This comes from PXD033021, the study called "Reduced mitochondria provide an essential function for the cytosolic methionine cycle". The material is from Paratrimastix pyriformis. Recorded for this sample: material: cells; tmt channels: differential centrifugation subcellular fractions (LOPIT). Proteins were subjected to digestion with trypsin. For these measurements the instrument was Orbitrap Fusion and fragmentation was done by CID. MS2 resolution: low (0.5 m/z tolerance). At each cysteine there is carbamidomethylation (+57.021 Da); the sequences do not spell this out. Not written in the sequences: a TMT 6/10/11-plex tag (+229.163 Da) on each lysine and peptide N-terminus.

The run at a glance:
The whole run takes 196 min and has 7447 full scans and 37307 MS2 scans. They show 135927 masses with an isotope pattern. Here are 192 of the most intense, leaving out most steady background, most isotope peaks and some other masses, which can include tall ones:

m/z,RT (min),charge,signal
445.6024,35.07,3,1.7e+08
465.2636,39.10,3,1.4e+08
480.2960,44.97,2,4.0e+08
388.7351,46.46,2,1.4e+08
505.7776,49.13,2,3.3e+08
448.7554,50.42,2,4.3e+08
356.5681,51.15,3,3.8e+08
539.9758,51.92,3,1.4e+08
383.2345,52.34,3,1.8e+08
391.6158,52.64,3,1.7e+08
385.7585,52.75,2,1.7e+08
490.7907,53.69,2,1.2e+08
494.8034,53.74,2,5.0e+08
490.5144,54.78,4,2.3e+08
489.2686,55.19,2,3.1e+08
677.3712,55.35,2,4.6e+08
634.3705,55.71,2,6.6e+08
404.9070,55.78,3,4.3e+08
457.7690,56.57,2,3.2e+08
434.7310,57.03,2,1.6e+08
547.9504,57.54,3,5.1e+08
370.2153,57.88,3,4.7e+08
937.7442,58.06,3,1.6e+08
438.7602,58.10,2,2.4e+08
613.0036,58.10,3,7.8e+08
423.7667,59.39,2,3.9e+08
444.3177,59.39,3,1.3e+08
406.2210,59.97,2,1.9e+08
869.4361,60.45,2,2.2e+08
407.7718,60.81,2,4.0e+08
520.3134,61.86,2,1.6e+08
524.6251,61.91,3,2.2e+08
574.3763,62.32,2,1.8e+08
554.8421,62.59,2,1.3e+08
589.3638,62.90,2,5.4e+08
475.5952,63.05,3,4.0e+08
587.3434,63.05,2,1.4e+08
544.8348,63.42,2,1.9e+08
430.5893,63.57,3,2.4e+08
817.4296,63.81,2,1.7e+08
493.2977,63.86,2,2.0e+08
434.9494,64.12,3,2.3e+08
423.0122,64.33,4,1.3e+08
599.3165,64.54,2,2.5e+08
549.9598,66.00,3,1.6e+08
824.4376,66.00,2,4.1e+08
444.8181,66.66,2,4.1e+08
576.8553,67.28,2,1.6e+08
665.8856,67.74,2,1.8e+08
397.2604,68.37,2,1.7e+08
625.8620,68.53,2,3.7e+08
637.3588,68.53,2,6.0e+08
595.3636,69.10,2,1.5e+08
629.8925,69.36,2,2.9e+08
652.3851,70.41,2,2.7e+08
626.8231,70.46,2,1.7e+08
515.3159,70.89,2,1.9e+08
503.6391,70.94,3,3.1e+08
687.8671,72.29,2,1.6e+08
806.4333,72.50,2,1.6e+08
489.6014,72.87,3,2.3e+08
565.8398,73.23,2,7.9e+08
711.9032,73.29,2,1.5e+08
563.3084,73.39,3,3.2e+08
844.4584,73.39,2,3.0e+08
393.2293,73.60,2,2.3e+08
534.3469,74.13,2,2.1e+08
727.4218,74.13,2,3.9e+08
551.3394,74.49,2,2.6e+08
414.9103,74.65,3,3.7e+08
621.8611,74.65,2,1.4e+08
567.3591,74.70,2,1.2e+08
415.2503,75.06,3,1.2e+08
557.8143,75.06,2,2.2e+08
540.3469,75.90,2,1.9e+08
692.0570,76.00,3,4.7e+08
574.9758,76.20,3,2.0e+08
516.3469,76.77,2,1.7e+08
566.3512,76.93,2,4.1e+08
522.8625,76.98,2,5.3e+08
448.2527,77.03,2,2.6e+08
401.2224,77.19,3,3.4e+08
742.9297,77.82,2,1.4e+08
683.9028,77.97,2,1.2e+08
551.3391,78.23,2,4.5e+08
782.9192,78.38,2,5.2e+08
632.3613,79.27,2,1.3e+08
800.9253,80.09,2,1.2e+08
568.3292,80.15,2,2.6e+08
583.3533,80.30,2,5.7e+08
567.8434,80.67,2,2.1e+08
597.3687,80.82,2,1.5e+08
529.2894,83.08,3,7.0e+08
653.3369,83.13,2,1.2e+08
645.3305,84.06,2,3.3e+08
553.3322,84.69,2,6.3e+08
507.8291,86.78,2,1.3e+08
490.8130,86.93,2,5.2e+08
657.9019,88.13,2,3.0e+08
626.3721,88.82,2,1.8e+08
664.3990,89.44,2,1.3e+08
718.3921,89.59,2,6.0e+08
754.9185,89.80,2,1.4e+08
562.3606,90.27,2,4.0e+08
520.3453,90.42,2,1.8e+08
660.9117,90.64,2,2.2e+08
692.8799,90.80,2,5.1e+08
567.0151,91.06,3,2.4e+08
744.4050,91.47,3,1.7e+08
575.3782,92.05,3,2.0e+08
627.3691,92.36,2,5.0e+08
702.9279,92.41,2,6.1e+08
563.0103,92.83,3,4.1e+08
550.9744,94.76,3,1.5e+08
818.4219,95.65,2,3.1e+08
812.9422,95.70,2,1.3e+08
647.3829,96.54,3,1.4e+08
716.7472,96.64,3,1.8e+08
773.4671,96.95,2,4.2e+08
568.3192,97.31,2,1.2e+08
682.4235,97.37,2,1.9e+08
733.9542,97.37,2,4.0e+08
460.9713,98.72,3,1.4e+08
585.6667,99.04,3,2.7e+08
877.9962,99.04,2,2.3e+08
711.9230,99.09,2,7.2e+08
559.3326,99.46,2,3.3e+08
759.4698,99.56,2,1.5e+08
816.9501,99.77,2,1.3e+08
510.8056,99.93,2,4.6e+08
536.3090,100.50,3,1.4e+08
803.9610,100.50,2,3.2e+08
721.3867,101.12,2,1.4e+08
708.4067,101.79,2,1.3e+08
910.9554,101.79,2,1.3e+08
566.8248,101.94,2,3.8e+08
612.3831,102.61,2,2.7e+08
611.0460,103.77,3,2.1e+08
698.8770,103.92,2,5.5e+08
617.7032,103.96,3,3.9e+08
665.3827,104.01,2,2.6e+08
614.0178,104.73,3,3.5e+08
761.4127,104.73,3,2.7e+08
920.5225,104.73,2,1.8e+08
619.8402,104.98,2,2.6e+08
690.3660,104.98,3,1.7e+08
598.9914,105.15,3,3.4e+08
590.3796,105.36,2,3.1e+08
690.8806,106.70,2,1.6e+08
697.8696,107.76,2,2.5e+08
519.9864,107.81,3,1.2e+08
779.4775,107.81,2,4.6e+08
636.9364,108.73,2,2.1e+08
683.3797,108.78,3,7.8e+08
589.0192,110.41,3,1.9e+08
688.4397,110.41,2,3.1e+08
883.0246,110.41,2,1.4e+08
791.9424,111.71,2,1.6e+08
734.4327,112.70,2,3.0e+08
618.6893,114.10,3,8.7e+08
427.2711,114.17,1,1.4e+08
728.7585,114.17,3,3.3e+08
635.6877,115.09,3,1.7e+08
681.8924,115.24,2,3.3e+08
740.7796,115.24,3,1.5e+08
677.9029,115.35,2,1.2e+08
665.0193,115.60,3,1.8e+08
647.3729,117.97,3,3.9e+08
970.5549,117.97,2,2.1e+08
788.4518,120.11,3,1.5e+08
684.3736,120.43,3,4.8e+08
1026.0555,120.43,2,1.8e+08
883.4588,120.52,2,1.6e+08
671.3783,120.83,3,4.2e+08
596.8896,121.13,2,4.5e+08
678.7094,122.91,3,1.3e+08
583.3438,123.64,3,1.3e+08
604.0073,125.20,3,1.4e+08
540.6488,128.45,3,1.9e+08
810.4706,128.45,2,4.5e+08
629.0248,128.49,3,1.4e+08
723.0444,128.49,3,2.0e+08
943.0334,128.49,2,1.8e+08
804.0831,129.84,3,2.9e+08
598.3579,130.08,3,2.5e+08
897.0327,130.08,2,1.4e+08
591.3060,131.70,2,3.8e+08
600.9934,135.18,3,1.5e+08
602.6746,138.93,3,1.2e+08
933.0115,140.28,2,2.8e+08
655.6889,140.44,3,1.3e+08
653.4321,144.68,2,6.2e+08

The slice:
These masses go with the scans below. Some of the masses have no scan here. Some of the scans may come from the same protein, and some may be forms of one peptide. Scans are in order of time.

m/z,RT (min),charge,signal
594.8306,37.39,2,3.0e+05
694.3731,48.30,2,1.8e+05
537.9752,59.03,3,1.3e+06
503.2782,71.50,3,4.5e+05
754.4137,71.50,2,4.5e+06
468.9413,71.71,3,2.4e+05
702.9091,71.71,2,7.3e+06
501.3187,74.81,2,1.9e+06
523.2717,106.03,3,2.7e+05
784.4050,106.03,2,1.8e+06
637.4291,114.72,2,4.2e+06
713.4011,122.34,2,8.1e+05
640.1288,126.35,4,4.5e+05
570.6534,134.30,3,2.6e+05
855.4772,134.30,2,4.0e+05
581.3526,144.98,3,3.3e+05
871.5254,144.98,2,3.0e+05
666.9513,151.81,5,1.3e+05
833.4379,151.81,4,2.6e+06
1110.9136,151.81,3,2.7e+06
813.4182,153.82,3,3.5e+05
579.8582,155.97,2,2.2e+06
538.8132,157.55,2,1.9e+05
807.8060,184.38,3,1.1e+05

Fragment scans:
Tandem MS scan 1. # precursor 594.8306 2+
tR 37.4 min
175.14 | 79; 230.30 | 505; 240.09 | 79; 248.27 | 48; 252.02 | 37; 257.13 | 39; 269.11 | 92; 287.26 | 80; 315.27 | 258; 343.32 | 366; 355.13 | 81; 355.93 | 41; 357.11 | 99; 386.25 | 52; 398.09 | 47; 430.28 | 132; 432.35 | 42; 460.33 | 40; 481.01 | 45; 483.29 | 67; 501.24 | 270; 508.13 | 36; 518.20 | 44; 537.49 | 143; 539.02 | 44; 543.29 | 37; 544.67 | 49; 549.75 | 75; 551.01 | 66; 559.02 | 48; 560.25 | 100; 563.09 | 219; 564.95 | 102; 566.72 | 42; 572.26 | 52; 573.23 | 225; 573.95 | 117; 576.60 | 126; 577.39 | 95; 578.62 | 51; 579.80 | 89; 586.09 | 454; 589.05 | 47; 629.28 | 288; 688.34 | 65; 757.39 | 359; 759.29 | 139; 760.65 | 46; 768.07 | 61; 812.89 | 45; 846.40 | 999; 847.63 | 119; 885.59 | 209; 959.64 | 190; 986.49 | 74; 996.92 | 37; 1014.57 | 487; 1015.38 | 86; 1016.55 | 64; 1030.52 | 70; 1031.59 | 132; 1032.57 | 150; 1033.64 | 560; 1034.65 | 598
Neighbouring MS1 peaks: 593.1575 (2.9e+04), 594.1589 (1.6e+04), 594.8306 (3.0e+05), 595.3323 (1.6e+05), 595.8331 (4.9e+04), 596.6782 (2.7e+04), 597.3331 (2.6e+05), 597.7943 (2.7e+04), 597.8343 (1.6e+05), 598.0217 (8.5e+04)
Best match: ISAQQQER
Assignment confidence: 99%
Matched peaks:
175.14,y1
287.26,y2-NH3
315.27,a1
343.32,b1
430.28,b2
432.35,y3
483.29,b3-H2O
501.24,b3
543.29,y4-NH3
560.25,y4
586.09,precursor-H2O^2
629.28,b4
688.34,y5
757.39,b5
759.29,y6
846.40,y7
885.59,b6
986.49,a7
1014.57,b7
1015.38,b7 M+1

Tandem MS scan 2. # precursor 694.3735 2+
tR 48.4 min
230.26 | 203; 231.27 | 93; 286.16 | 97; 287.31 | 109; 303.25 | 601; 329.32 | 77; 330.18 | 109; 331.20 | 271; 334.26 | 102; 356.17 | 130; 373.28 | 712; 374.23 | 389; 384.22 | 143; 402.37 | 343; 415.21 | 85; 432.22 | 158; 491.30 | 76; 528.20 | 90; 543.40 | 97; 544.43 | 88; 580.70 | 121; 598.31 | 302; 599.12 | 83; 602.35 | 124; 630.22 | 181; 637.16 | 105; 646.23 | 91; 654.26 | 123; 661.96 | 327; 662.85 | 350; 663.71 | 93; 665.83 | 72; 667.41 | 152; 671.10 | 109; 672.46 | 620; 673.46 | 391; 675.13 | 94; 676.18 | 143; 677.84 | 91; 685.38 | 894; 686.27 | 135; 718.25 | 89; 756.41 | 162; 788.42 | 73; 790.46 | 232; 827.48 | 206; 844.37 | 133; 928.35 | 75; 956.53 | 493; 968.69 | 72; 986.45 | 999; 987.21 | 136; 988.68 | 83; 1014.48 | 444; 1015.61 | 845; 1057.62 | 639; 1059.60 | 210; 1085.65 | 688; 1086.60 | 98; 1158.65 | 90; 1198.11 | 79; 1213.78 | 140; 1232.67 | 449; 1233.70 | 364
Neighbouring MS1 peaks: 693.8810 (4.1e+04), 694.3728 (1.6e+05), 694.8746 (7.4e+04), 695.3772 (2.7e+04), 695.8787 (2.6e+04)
Best match: TAPVSAAEEQR
Assignment confidence: 99%
Matched peaks:
286.16,y2-NH3
303.25,y2 or a1
331.20,b1
384.22,b2-H2O
402.37,b2
415.21,y3-NH3
432.22,y3
598.31,b4
599.12,b4 M+1
667.41,b5-H2O
756.41,b6
790.46,y7
827.48,b7
928.35,a8
956.53,b8
968.69,y9-H2O
986.45,y9
1057.62,y10
1085.65,b9
1086.60,b9 M+1
1213.78,b10

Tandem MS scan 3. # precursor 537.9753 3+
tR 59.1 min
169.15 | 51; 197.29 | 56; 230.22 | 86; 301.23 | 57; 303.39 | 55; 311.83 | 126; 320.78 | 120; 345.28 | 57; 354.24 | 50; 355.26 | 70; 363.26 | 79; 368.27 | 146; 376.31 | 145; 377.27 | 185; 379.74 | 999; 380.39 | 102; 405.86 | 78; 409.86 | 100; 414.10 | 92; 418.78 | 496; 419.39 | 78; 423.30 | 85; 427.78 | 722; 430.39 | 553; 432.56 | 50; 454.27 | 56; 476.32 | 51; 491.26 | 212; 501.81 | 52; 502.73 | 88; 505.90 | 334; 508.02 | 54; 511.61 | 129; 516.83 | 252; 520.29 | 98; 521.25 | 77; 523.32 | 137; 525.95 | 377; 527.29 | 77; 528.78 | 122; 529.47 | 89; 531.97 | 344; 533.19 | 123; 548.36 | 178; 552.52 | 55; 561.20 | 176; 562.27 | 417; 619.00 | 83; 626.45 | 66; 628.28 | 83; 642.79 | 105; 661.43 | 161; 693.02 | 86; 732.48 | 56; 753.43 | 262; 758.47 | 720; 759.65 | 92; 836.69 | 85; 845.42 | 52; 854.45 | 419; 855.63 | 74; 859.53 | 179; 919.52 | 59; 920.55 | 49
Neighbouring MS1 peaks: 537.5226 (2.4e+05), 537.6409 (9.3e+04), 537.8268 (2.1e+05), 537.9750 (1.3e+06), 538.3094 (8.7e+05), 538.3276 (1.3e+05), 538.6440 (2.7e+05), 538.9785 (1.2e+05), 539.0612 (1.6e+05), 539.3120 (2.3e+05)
Best match: DGHTITPVADK
Assignment confidence: 99%
Matched peaks:
320.78,b4^2
345.28,b1
368.27,b5-H2O^2
376.31,y1
377.27,b5^2
379.74,y5^2
418.78,b6-H2O^2
423.30,y10^3
427.78,b6^2
430.39,y6^2
476.32,b7^2
491.26,y2
516.83,b8-H2O^2
525.95,b8^2
531.97,precursor-H2O^3
561.20,b9^2
562.27,y3
619.00,b10^2
661.43,y4
753.43,b5
758.47,y5
759.65,y5 M+1
854.45,b6
855.63,b6 M+1
859.53,y6

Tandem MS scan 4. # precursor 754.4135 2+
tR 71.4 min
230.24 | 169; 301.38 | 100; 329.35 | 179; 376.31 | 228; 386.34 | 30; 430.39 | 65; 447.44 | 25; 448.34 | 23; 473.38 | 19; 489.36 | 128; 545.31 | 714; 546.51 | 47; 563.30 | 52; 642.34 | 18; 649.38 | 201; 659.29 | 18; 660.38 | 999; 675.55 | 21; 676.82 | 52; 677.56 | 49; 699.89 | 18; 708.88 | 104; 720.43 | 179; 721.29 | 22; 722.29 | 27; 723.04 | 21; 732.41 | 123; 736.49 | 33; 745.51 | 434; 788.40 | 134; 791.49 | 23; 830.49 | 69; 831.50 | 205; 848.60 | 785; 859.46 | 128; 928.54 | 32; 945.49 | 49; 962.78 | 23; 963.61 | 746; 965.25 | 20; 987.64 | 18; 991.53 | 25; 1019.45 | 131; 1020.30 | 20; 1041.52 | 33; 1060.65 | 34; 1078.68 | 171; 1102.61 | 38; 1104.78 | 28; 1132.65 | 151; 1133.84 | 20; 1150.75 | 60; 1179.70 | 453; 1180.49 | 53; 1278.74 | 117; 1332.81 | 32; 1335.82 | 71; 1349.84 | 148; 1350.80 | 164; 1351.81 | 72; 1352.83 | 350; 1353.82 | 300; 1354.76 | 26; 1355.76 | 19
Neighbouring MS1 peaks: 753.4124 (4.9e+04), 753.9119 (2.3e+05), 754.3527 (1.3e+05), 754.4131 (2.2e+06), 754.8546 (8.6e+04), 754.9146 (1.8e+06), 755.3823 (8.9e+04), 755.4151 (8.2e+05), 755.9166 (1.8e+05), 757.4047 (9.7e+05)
Best match: VTDDQACLK
Assignment confidence: 99%
Matched peaks:
301.38,a1
329.35,b1
376.31,y1
430.39,b2
489.36,y2
545.31,b3
546.51,b3 M+1
642.34,b4-H2O
649.38,y3
660.38,b4
720.43,y4
721.29,y4 M+1
745.51,precursor-H2O^2
788.40,b5
830.49,y5-H2O
831.50,y5-NH3 or a6
848.60,y5
859.46,b6
945.49,y6-H2O
963.61,y6
991.53,a7
1019.45,b7
1020.30,b7 M+1
1060.65,y7-H2O
1078.68,y7
1132.65,b8
1133.84,b8 M+1
1179.70,y8

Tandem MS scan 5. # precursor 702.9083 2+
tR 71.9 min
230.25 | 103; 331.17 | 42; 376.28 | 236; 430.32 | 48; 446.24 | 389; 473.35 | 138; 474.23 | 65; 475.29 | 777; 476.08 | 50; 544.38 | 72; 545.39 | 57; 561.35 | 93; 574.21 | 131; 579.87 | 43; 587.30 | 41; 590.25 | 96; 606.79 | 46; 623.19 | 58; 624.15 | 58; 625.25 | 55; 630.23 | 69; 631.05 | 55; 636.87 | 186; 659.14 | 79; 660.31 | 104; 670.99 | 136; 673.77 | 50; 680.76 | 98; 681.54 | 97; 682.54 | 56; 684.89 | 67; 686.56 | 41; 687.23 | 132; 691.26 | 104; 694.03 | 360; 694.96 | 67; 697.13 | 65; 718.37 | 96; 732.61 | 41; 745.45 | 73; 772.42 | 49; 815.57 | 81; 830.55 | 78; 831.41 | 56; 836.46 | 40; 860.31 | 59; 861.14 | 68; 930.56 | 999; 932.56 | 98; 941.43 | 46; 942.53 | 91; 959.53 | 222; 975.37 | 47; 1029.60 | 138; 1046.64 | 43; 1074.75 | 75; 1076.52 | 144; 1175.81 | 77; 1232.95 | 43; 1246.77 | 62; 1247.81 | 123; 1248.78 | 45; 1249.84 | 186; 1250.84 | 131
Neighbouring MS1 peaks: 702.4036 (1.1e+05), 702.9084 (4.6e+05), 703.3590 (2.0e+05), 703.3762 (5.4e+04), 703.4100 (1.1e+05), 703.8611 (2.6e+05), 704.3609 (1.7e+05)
Best match: TDQLQDVK
Assignment confidence: 98%
Matched peaks:
331.17,b1
376.28,y1
446.24,b2
475.29,y2
574.21,b3
590.25,y3
687.23,b4
694.03,precursor-H2O^2
718.37,y4
930.56,b6
941.43,y6-H2O
942.53,y6-NH3
959.53,y6
1029.60,b7

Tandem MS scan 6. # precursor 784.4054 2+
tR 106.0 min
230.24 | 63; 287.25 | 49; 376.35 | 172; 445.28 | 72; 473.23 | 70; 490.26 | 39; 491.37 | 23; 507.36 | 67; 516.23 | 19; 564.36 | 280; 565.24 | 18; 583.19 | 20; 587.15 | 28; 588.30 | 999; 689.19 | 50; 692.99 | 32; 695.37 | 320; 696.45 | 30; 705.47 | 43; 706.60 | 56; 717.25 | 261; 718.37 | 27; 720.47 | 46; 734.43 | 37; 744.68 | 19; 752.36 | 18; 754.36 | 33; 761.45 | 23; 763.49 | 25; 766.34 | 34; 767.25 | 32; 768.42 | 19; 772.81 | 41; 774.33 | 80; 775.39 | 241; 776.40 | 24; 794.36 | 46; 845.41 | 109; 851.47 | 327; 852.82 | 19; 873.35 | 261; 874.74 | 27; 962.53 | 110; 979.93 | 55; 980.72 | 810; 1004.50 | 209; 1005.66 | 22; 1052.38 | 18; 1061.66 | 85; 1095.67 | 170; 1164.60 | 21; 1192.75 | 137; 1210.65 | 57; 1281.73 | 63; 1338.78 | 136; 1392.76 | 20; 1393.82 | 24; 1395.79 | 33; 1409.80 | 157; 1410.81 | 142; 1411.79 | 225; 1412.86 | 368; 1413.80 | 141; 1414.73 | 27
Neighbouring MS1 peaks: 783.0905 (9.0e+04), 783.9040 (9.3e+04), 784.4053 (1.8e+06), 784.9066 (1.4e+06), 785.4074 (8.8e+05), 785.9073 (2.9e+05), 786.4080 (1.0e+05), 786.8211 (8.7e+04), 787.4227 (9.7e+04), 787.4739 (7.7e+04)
Best match: GWDEGVMGMK
Assignment confidence: 99%
Matched peaks:
287.25,b1
376.35,y1
445.28,a2
473.23,b2
490.26,y2-NH3
507.36,y2
564.36,y3
565.24,y3 M+1
588.30,b3
695.37,y4
696.45,y4 M+1
717.25,b4
718.37,b4 M+1
774.33,b5
775.39,precursor-H2O^2
794.36,y5
845.41,a6
851.47,y6
873.35,b6
962.53,y7-H2O
980.72,y7
1004.50,b7
1005.66,b7 M+1
1061.66,b8
1095.67,y8
1164.60,a9
1192.75,b9
1281.73,y9

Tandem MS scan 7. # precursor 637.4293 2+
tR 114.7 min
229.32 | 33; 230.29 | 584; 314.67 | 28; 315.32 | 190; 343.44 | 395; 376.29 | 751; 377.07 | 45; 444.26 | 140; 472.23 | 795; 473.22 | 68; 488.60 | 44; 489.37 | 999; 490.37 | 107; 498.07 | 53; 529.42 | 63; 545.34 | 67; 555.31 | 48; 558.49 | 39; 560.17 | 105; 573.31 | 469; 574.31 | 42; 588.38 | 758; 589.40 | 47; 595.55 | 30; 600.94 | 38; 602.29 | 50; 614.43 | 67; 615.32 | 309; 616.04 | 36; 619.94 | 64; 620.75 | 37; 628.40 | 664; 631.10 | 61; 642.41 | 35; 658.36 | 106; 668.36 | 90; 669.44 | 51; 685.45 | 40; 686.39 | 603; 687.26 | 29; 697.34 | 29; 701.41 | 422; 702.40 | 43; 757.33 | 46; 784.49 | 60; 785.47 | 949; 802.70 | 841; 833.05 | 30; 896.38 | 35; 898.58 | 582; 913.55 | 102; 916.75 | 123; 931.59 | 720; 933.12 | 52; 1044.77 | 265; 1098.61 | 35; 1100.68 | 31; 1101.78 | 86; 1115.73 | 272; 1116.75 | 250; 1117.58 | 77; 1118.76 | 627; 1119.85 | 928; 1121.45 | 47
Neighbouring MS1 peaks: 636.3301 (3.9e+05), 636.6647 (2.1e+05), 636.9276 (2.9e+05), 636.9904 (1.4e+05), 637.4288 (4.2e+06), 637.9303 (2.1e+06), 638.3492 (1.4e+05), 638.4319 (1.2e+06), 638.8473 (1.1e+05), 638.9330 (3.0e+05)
Best match: ITEVIIK
Assignment confidence: 85%
Other candidates: ITEIVIK, 10%
Matched peaks, assuming the first:
315.32,a1
343.44,b1
376.29,y1
444.26,b2
489.37,y2
490.37,y2 M+1
545.34,a3
555.31,b3-H2O
573.31,b3
574.31,b3 M+1
602.29,y3
628.40,precursor-H2O^2
701.41,y4
702.40,y4 M+1
785.47,b5
898.58,b6
913.55,y6-H2O
931.59,y6

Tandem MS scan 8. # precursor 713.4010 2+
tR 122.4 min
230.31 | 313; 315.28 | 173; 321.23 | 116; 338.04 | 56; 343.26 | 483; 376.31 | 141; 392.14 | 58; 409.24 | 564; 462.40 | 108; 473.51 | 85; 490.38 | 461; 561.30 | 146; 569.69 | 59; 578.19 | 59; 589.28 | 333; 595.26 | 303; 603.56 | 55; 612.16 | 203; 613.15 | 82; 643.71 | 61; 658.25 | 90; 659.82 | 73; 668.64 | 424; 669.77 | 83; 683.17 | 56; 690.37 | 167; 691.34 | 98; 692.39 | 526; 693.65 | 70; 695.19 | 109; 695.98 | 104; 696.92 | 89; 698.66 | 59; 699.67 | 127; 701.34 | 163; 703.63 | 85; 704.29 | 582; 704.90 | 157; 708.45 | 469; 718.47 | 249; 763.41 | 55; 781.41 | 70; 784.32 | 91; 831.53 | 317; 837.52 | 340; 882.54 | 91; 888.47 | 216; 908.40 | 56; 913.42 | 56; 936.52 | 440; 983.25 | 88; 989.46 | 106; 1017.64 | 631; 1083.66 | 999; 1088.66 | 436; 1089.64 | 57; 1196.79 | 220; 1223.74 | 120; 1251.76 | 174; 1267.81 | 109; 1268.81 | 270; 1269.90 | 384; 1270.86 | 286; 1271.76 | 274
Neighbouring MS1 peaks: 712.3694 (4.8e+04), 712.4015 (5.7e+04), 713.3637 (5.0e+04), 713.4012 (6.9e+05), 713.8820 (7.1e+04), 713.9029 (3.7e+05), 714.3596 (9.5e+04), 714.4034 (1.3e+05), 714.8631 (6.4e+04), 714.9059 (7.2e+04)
Best match: LFVELGEAYR
Assignment confidence: 99%
Matched peaks:
315.28,a1
321.23,y2-NH3
343.26,b1
392.14,y3-NH3
409.24,y3
462.40,a2
490.38,b2
561.30,a3
578.19,y5-NH3
595.26,y5
690.37,y6-H2O
704.29,precursor-H2O^2
708.45,y6
718.47,b4
831.53,b5
837.52,y7
888.47,b6
936.52,y8
1017.64,b7
1083.66,y9
1088.66,b8
1089.64,b8 M+1
1223.74,a9
1251.76,b9

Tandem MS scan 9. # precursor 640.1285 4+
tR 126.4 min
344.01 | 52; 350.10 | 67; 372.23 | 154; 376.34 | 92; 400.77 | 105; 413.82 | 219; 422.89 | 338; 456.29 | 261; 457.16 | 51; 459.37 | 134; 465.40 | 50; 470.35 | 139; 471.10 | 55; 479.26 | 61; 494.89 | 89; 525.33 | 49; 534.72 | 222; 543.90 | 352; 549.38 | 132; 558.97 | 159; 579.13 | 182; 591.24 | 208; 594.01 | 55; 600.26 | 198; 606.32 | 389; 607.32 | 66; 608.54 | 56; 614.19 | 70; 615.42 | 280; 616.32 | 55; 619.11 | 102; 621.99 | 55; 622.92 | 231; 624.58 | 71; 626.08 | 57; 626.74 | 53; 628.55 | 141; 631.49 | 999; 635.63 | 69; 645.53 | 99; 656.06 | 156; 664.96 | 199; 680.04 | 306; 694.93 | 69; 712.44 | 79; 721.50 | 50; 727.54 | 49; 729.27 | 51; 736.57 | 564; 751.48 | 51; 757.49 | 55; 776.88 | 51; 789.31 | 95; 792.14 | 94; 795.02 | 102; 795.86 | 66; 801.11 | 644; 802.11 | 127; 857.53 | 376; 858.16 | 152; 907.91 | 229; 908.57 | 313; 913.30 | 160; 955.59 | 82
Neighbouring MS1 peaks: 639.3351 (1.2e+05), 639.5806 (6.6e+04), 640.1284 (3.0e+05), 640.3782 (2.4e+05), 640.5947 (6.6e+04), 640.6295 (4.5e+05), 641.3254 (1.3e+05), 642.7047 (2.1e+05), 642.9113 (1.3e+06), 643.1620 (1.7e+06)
Best match: TGAFHTLELELQKPFVIR
Assignment confidence: 99%
Matched peaks:
372.23,b5^2
422.89,b6^2
459.37,b3
494.89,y6^2
543.90,b8^2
558.97,y7^2
606.32,b4
607.32,b4 M+1
631.49,y5
656.06,b10-H2O^2
664.96,b10^2
680.04,y9^2
721.50,b11^2
736.57,y10^2
801.11,y11^2
857.53,y12^2

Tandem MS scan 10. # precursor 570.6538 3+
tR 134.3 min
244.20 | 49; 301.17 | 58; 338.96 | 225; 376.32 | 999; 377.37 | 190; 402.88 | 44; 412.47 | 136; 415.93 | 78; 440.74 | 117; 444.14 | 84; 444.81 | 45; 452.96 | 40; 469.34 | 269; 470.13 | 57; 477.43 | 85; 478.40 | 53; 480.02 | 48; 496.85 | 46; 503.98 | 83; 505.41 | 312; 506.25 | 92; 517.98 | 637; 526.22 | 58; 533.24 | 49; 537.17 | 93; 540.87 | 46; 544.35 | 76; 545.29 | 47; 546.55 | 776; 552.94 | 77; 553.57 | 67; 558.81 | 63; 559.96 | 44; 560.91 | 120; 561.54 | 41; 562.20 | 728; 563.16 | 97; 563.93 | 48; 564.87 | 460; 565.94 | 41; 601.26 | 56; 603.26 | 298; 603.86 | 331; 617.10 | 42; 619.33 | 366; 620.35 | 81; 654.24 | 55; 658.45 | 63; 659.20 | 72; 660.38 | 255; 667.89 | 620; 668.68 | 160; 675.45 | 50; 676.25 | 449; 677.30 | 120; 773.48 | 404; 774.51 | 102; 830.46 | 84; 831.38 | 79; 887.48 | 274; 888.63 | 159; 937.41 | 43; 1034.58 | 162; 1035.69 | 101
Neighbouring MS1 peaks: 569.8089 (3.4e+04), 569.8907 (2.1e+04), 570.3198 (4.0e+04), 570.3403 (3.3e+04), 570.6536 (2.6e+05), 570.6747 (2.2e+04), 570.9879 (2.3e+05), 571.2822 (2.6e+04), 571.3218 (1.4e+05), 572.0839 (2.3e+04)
Best match: MWIIGGFGGGEK
Assignment confidence: 99%
Matched peaks:
338.96,y5^2
376.32,y1
377.37,y1 M+1
412.47,y6^2
440.74,y7^2
444.14,b6^2
469.34,y8^2
505.41,y2
506.25,y2 M+1
517.98,b7^2
544.35,y3-H2O
546.55,b8^2
562.20,y3
563.16,y3 M+1
564.87,precursor-H2O^3
601.26,y4-H2O
603.26,b10^2
619.33,y4
620.35,y4 M+1
658.45,y5-H2O
660.38,b3
667.89,b11^2
675.45,y11^2
676.25,y5
677.30,y5 M+1
773.48,b4
774.51,b4 M+1
830.46,b5
887.48,b6
888.63,b6 M+1
937.41,y8
1034.58,b7
1035.69,b7 M+1

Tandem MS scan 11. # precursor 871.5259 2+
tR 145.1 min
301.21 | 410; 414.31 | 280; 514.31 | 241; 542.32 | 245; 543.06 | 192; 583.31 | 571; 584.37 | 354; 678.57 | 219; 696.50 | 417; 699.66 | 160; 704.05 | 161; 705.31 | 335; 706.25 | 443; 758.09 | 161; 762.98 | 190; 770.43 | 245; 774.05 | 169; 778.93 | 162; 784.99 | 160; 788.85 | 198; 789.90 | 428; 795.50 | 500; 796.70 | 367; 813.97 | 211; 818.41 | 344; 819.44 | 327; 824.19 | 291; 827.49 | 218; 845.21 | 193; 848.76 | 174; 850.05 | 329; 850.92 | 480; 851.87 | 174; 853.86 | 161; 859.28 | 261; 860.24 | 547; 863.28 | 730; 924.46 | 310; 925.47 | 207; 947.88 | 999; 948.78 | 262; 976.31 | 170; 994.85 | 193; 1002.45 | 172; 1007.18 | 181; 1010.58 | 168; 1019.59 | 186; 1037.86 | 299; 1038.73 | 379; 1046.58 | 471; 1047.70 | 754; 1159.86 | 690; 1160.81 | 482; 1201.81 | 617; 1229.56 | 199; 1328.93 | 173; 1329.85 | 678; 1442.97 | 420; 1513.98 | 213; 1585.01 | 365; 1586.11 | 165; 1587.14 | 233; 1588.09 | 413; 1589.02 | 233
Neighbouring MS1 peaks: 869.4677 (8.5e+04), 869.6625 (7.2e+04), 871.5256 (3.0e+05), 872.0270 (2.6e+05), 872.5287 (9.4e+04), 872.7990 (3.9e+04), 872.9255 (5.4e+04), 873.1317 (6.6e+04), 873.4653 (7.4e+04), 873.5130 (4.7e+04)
Best match: ALQYLEVLPTLPR
Assignment confidence: 99%
Matched peaks:
301.21,b1
414.31,b2
514.31,a3
542.32,b3
583.31,y5
696.50,y6
705.31,b4
795.50,y7
818.41,b5
924.46,y8
925.47,y8 M+1
1019.59,y9-H2O
1037.86,y9
1046.58,b7
1159.86,b8
1160.81,b8 M+1
1328.93,y11

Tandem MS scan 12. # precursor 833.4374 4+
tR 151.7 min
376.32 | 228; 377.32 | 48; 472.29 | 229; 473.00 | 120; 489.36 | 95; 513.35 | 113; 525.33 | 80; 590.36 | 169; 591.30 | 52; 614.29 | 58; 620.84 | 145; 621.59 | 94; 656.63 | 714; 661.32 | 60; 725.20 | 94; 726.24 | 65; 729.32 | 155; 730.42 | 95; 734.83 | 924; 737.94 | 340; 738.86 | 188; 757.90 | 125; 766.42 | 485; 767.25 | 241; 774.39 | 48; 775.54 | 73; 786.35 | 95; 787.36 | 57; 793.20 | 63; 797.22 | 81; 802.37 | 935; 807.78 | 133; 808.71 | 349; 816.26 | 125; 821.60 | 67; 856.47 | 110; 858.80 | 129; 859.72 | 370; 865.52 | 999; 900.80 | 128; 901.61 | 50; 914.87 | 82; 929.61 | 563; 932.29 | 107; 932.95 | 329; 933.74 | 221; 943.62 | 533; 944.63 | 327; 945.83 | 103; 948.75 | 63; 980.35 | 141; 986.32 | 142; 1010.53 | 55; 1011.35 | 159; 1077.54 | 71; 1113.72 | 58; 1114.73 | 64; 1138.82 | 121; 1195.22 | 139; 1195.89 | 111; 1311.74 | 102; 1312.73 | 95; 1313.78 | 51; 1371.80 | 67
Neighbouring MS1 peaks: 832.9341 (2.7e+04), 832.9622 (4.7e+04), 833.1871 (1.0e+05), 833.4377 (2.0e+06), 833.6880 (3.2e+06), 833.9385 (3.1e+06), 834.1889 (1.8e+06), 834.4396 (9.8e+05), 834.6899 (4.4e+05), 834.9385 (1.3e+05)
Best match: AVLTCTSDYAYGAGGFPAWGIPANATLK
Assignment confidence: 99%
Matched peaks:
376.32,y1
377.32,y1 M+1
472.29,y7^2 or y2-NH3
489.36,y2
513.35,b3
590.36,y3
591.30,y3 M+1
614.29,b4
656.63,b10^2
661.32,y4
734.83,y12^2
737.94,b11^2
766.42,b12^2
774.39,b5
775.54,y5
821.60,b14-H2O^2
858.80,b15^2
900.80,y16^2
932.29,b16^2
943.62,y7
944.63,y7 M+1
1010.53,y18^2
1077.54,b8
1113.72,y9
1311.74,b10
1312.73,b10 M+1

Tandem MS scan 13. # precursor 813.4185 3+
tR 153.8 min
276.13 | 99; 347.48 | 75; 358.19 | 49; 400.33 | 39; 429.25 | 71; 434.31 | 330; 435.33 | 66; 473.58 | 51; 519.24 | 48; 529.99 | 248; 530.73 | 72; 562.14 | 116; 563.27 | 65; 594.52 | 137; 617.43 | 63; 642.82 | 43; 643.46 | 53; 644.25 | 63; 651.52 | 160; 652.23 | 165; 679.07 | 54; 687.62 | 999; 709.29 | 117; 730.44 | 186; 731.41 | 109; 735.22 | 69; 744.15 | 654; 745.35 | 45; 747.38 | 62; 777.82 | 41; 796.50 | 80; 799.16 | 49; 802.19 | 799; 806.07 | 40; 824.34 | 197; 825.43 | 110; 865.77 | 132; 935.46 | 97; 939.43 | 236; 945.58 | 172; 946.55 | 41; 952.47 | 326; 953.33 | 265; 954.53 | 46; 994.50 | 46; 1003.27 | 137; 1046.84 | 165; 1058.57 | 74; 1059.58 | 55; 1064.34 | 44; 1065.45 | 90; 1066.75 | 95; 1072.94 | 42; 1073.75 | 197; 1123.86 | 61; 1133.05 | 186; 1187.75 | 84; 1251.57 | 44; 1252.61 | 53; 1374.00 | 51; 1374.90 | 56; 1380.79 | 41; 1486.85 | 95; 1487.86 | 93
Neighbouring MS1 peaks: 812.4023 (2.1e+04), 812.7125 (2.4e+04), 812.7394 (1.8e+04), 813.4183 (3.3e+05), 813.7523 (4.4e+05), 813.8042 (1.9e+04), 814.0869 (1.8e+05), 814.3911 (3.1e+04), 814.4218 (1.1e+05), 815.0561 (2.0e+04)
Best match: GAATSLSQLEDAIQDFQSATR
Assignment confidence: 99%
Matched peaks:
276.13,y2
358.19,b2
429.25,b3
434.31,y4
435.33,y4 M+1
529.99,b9^2 or b4
562.14,y5
594.52,b10^2
642.82,b11-H2O^2
652.23,b11^2
687.62,b12^2
709.29,y6
730.44,b6
731.41,b6 M+1
744.15,b13^2
747.38,y13^2
824.34,y7
825.43,y7 M+1
865.77,b15^2
935.46,y8-NH3
939.43,b16^2
945.58,b8
946.55,b8 M+1
952.47,y8
1003.27,b17^2
1046.84,b18^2
1058.57,b9
1059.58,b9 M+1
1065.45,y9
1133.05,b20^2
1187.75,b10
1251.57,y11
1380.79,y12
1486.85,b13
1487.86,b13 M+1

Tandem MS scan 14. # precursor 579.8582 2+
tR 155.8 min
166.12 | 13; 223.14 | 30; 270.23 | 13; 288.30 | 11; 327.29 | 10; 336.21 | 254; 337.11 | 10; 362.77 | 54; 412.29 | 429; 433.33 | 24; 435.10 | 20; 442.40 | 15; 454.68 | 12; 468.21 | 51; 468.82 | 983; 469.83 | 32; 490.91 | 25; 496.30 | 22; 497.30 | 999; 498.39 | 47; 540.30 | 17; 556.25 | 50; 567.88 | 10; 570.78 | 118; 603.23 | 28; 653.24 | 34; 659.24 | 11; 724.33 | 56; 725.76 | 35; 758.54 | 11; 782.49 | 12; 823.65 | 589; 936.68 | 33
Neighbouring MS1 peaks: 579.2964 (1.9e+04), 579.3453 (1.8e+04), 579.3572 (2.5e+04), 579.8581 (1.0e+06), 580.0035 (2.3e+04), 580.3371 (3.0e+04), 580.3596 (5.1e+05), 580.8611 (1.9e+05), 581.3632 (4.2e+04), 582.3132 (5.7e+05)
Best match: LVNPAVIGF
Assignment confidence: 99%
Matched peaks:
166.12,y1
223.14,y2
336.21,y3
556.25,b3
570.78,precursor-H2O^2
603.23,y6
653.24,b4
724.33,b5
823.65,b6
936.68,b7

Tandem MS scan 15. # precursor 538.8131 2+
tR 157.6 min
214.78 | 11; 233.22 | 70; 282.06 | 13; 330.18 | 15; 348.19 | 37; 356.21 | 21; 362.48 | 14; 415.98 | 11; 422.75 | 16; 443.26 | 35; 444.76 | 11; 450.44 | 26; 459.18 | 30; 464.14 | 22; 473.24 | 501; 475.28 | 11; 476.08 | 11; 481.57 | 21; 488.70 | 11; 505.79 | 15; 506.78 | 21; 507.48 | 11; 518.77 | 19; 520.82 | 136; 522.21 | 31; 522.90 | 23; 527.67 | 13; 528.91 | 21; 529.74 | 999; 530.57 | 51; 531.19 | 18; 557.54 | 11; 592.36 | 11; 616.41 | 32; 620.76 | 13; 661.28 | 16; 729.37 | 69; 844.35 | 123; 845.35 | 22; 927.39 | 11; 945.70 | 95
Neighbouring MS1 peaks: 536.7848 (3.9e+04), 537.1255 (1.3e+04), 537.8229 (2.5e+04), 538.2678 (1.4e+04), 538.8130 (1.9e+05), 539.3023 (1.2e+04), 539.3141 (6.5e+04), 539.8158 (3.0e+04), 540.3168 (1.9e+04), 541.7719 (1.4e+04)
Best match: WISLDTL
Assignment confidence: 99%
Matched peaks:
233.22,y2
348.19,y3
443.26,y4-H2O
529.74,precursor-H2O^2
616.41,b3
729.37,b4
844.35,b5
845.35,b5 M+1
945.70,b6

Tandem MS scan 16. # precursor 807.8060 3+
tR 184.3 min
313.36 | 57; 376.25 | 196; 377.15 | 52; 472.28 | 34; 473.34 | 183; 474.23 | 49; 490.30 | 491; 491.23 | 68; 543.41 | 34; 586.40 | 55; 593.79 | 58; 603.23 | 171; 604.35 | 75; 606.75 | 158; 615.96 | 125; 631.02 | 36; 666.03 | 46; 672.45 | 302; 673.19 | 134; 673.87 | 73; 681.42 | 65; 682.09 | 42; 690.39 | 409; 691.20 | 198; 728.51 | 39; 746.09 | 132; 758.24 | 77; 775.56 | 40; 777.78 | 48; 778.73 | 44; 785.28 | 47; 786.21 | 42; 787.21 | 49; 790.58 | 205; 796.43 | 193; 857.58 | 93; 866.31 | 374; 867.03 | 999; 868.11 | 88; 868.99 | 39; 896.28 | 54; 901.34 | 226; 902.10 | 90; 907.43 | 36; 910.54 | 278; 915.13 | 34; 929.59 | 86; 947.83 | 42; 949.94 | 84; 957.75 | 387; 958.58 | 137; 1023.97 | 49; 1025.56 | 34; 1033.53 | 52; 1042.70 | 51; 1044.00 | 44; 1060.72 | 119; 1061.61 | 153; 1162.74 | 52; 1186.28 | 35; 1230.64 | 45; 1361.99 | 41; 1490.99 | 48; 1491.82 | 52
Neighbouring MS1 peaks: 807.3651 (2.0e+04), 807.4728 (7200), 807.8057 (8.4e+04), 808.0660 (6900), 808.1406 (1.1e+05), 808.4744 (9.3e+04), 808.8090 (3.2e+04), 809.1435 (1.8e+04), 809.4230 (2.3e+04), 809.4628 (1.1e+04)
Best match: LEAFLGSLTSLEQLSLNK
Assignment confidence: 99%
Matched peaks:
376.25,y1
377.15,y1 M+1
473.34,y2-NH3
474.23,y2-NH3 M+1
490.30,y2
491.23,y2 M+1
543.41,b3
586.40,y3-NH3
603.23,y3
604.35,y3 M+1
615.96,b10-H2O^2
631.02,y9^2
690.39,y4 or b4
746.09,b12^2
857.58,b14-H2O^2 or y14-H2O^2
866.31,y14^2 or b14^2
929.59,b7-H2O
957.75,b16-H2O^2
1060.72,y7 or b8
1230.64,b10-H2O

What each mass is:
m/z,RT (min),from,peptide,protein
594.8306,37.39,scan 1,ISAQQQER,Pre-mRNA-splicing factor SYF2 (A0ABQ8UQC1)
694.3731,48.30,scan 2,TAPVSAAEEQR,Pre-mRNA-splicing factor SYF2 (A0ABQ8UQC1)
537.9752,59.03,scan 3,DGHTITPVADK,RNA polymerase II-associated protein 3 (A0ABQ8UDA9)
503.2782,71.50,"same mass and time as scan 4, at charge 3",VTDDQACLK,Signal recognition particle 9 kDa protein (A0ABQ8UQP1)
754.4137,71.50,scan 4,VTDDQACLK,Signal recognition particle 9 kDa protein (A0ABQ8UQP1)
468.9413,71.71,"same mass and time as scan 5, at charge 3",TDQLQDVK,Signal recognition particle 9 kDa protein (A0ABQ8UQP1)
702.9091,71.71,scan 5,TDQLQDVK,Signal recognition particle 9 kDa protein (A0ABQ8UQP1)
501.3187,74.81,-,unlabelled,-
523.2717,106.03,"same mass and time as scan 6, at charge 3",GWDEGVMGMK,peptidylprolyl isomerase (A0ABQ8UNS6)
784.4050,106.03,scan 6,GWDEGVMGMK,peptidylprolyl isomerase (A0ABQ8UNS6)
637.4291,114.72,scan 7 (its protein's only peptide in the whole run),ITEVIIK,Tubulin polyglutamylase TTLL6 (A0ABQ8UNX8) (rests on one peptide)
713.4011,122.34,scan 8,LFVELGEAYR,Uncharacterized protein (A0ABQ8UA69)
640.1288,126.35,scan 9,TGAFHTLELELQKPFVIR,peptidylprolyl isomerase (A0ABQ8UNS6)
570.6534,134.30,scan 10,MWIIGGFGGGEK,RNA polymerase II-associated protein 3 (A0ABQ8UDA9)
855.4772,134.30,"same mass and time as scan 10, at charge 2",MWIIGGFGGGEK,RNA polymerase II-associated protein 3 (A0ABQ8UDA9)
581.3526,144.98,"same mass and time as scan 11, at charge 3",ALQYLEVLPTLPR,RNA polymerase II-associated protein 3 (A0ABQ8UDA9)
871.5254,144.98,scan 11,ALQYLEVLPTLPR,RNA polymerase II-associated protein 3 (A0ABQ8UDA9)
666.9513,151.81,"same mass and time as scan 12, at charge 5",AVLTCTSDYAYGAGGFPAWGIPANATLK,peptidylprolyl isomerase (A0ABQ8UNS6)
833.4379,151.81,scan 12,AVLTCTSDYAYGAGGFPAWGIPANATLK,peptidylprolyl isomerase (A0ABQ8UNS6)
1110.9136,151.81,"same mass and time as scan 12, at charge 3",AVLTCTSDYAYGAGGFPAWGIPANATLK,peptidylprolyl isomerase (A0ABQ8UNS6)
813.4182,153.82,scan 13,GAATSLSQLEDAIQDFQSATR,RNA polymerase II-associated protein 3 (A0ABQ8UDA9)
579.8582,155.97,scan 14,LVNPAVIGF,Clathrin heavy chain (A0ABQ8U846)
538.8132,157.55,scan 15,WISLDTL,Clathrin heavy chain (A0ABQ8U846)
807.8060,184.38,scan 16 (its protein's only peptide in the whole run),LEAFLGSLTSLEQLSLNK,Uncharacterized protein (A0ABQ8UC36) (rests on one peptide)

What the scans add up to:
- Scans 1 and 2: 2 peptides of Pre-mRNA-splicing factor SYF2 (PAPYR_4133, A0ABQ8UQC1). These scans cover residues 95-105 and 138-145 of its 326 residues.
- Scans 3, 10, 11 and 13: 4 peptides of RNA polymerase II-associated protein 3 (PAPYR_7900, A0ABQ8UDA9). These scans cover residues 258-278, 355-367, 525-536 and 662-672 of its 1273 residues.
- Scans 4 and 5: 2 peptides of Signal recognition particle 9 kDa protein (PAPYR_4414, A0ABQ8UQP1). These scans cover residues 42-50 and 53-60 of its 77 residues.
- Scans 6, 9 and 12: 3 peptides of peptidylprolyl isomerase (PAPYR_5019, A0ABQ8UNS6). These scans cover residues 97-114, 507-516 and 521-548 of its 557 residues.
- Scans 14 and 15: 2 peptides of Clathrin heavy chain (PAPYR_10260, A0ABQ8U846). These scans cover residues 18-26 and 113-119 of its 1696 residues.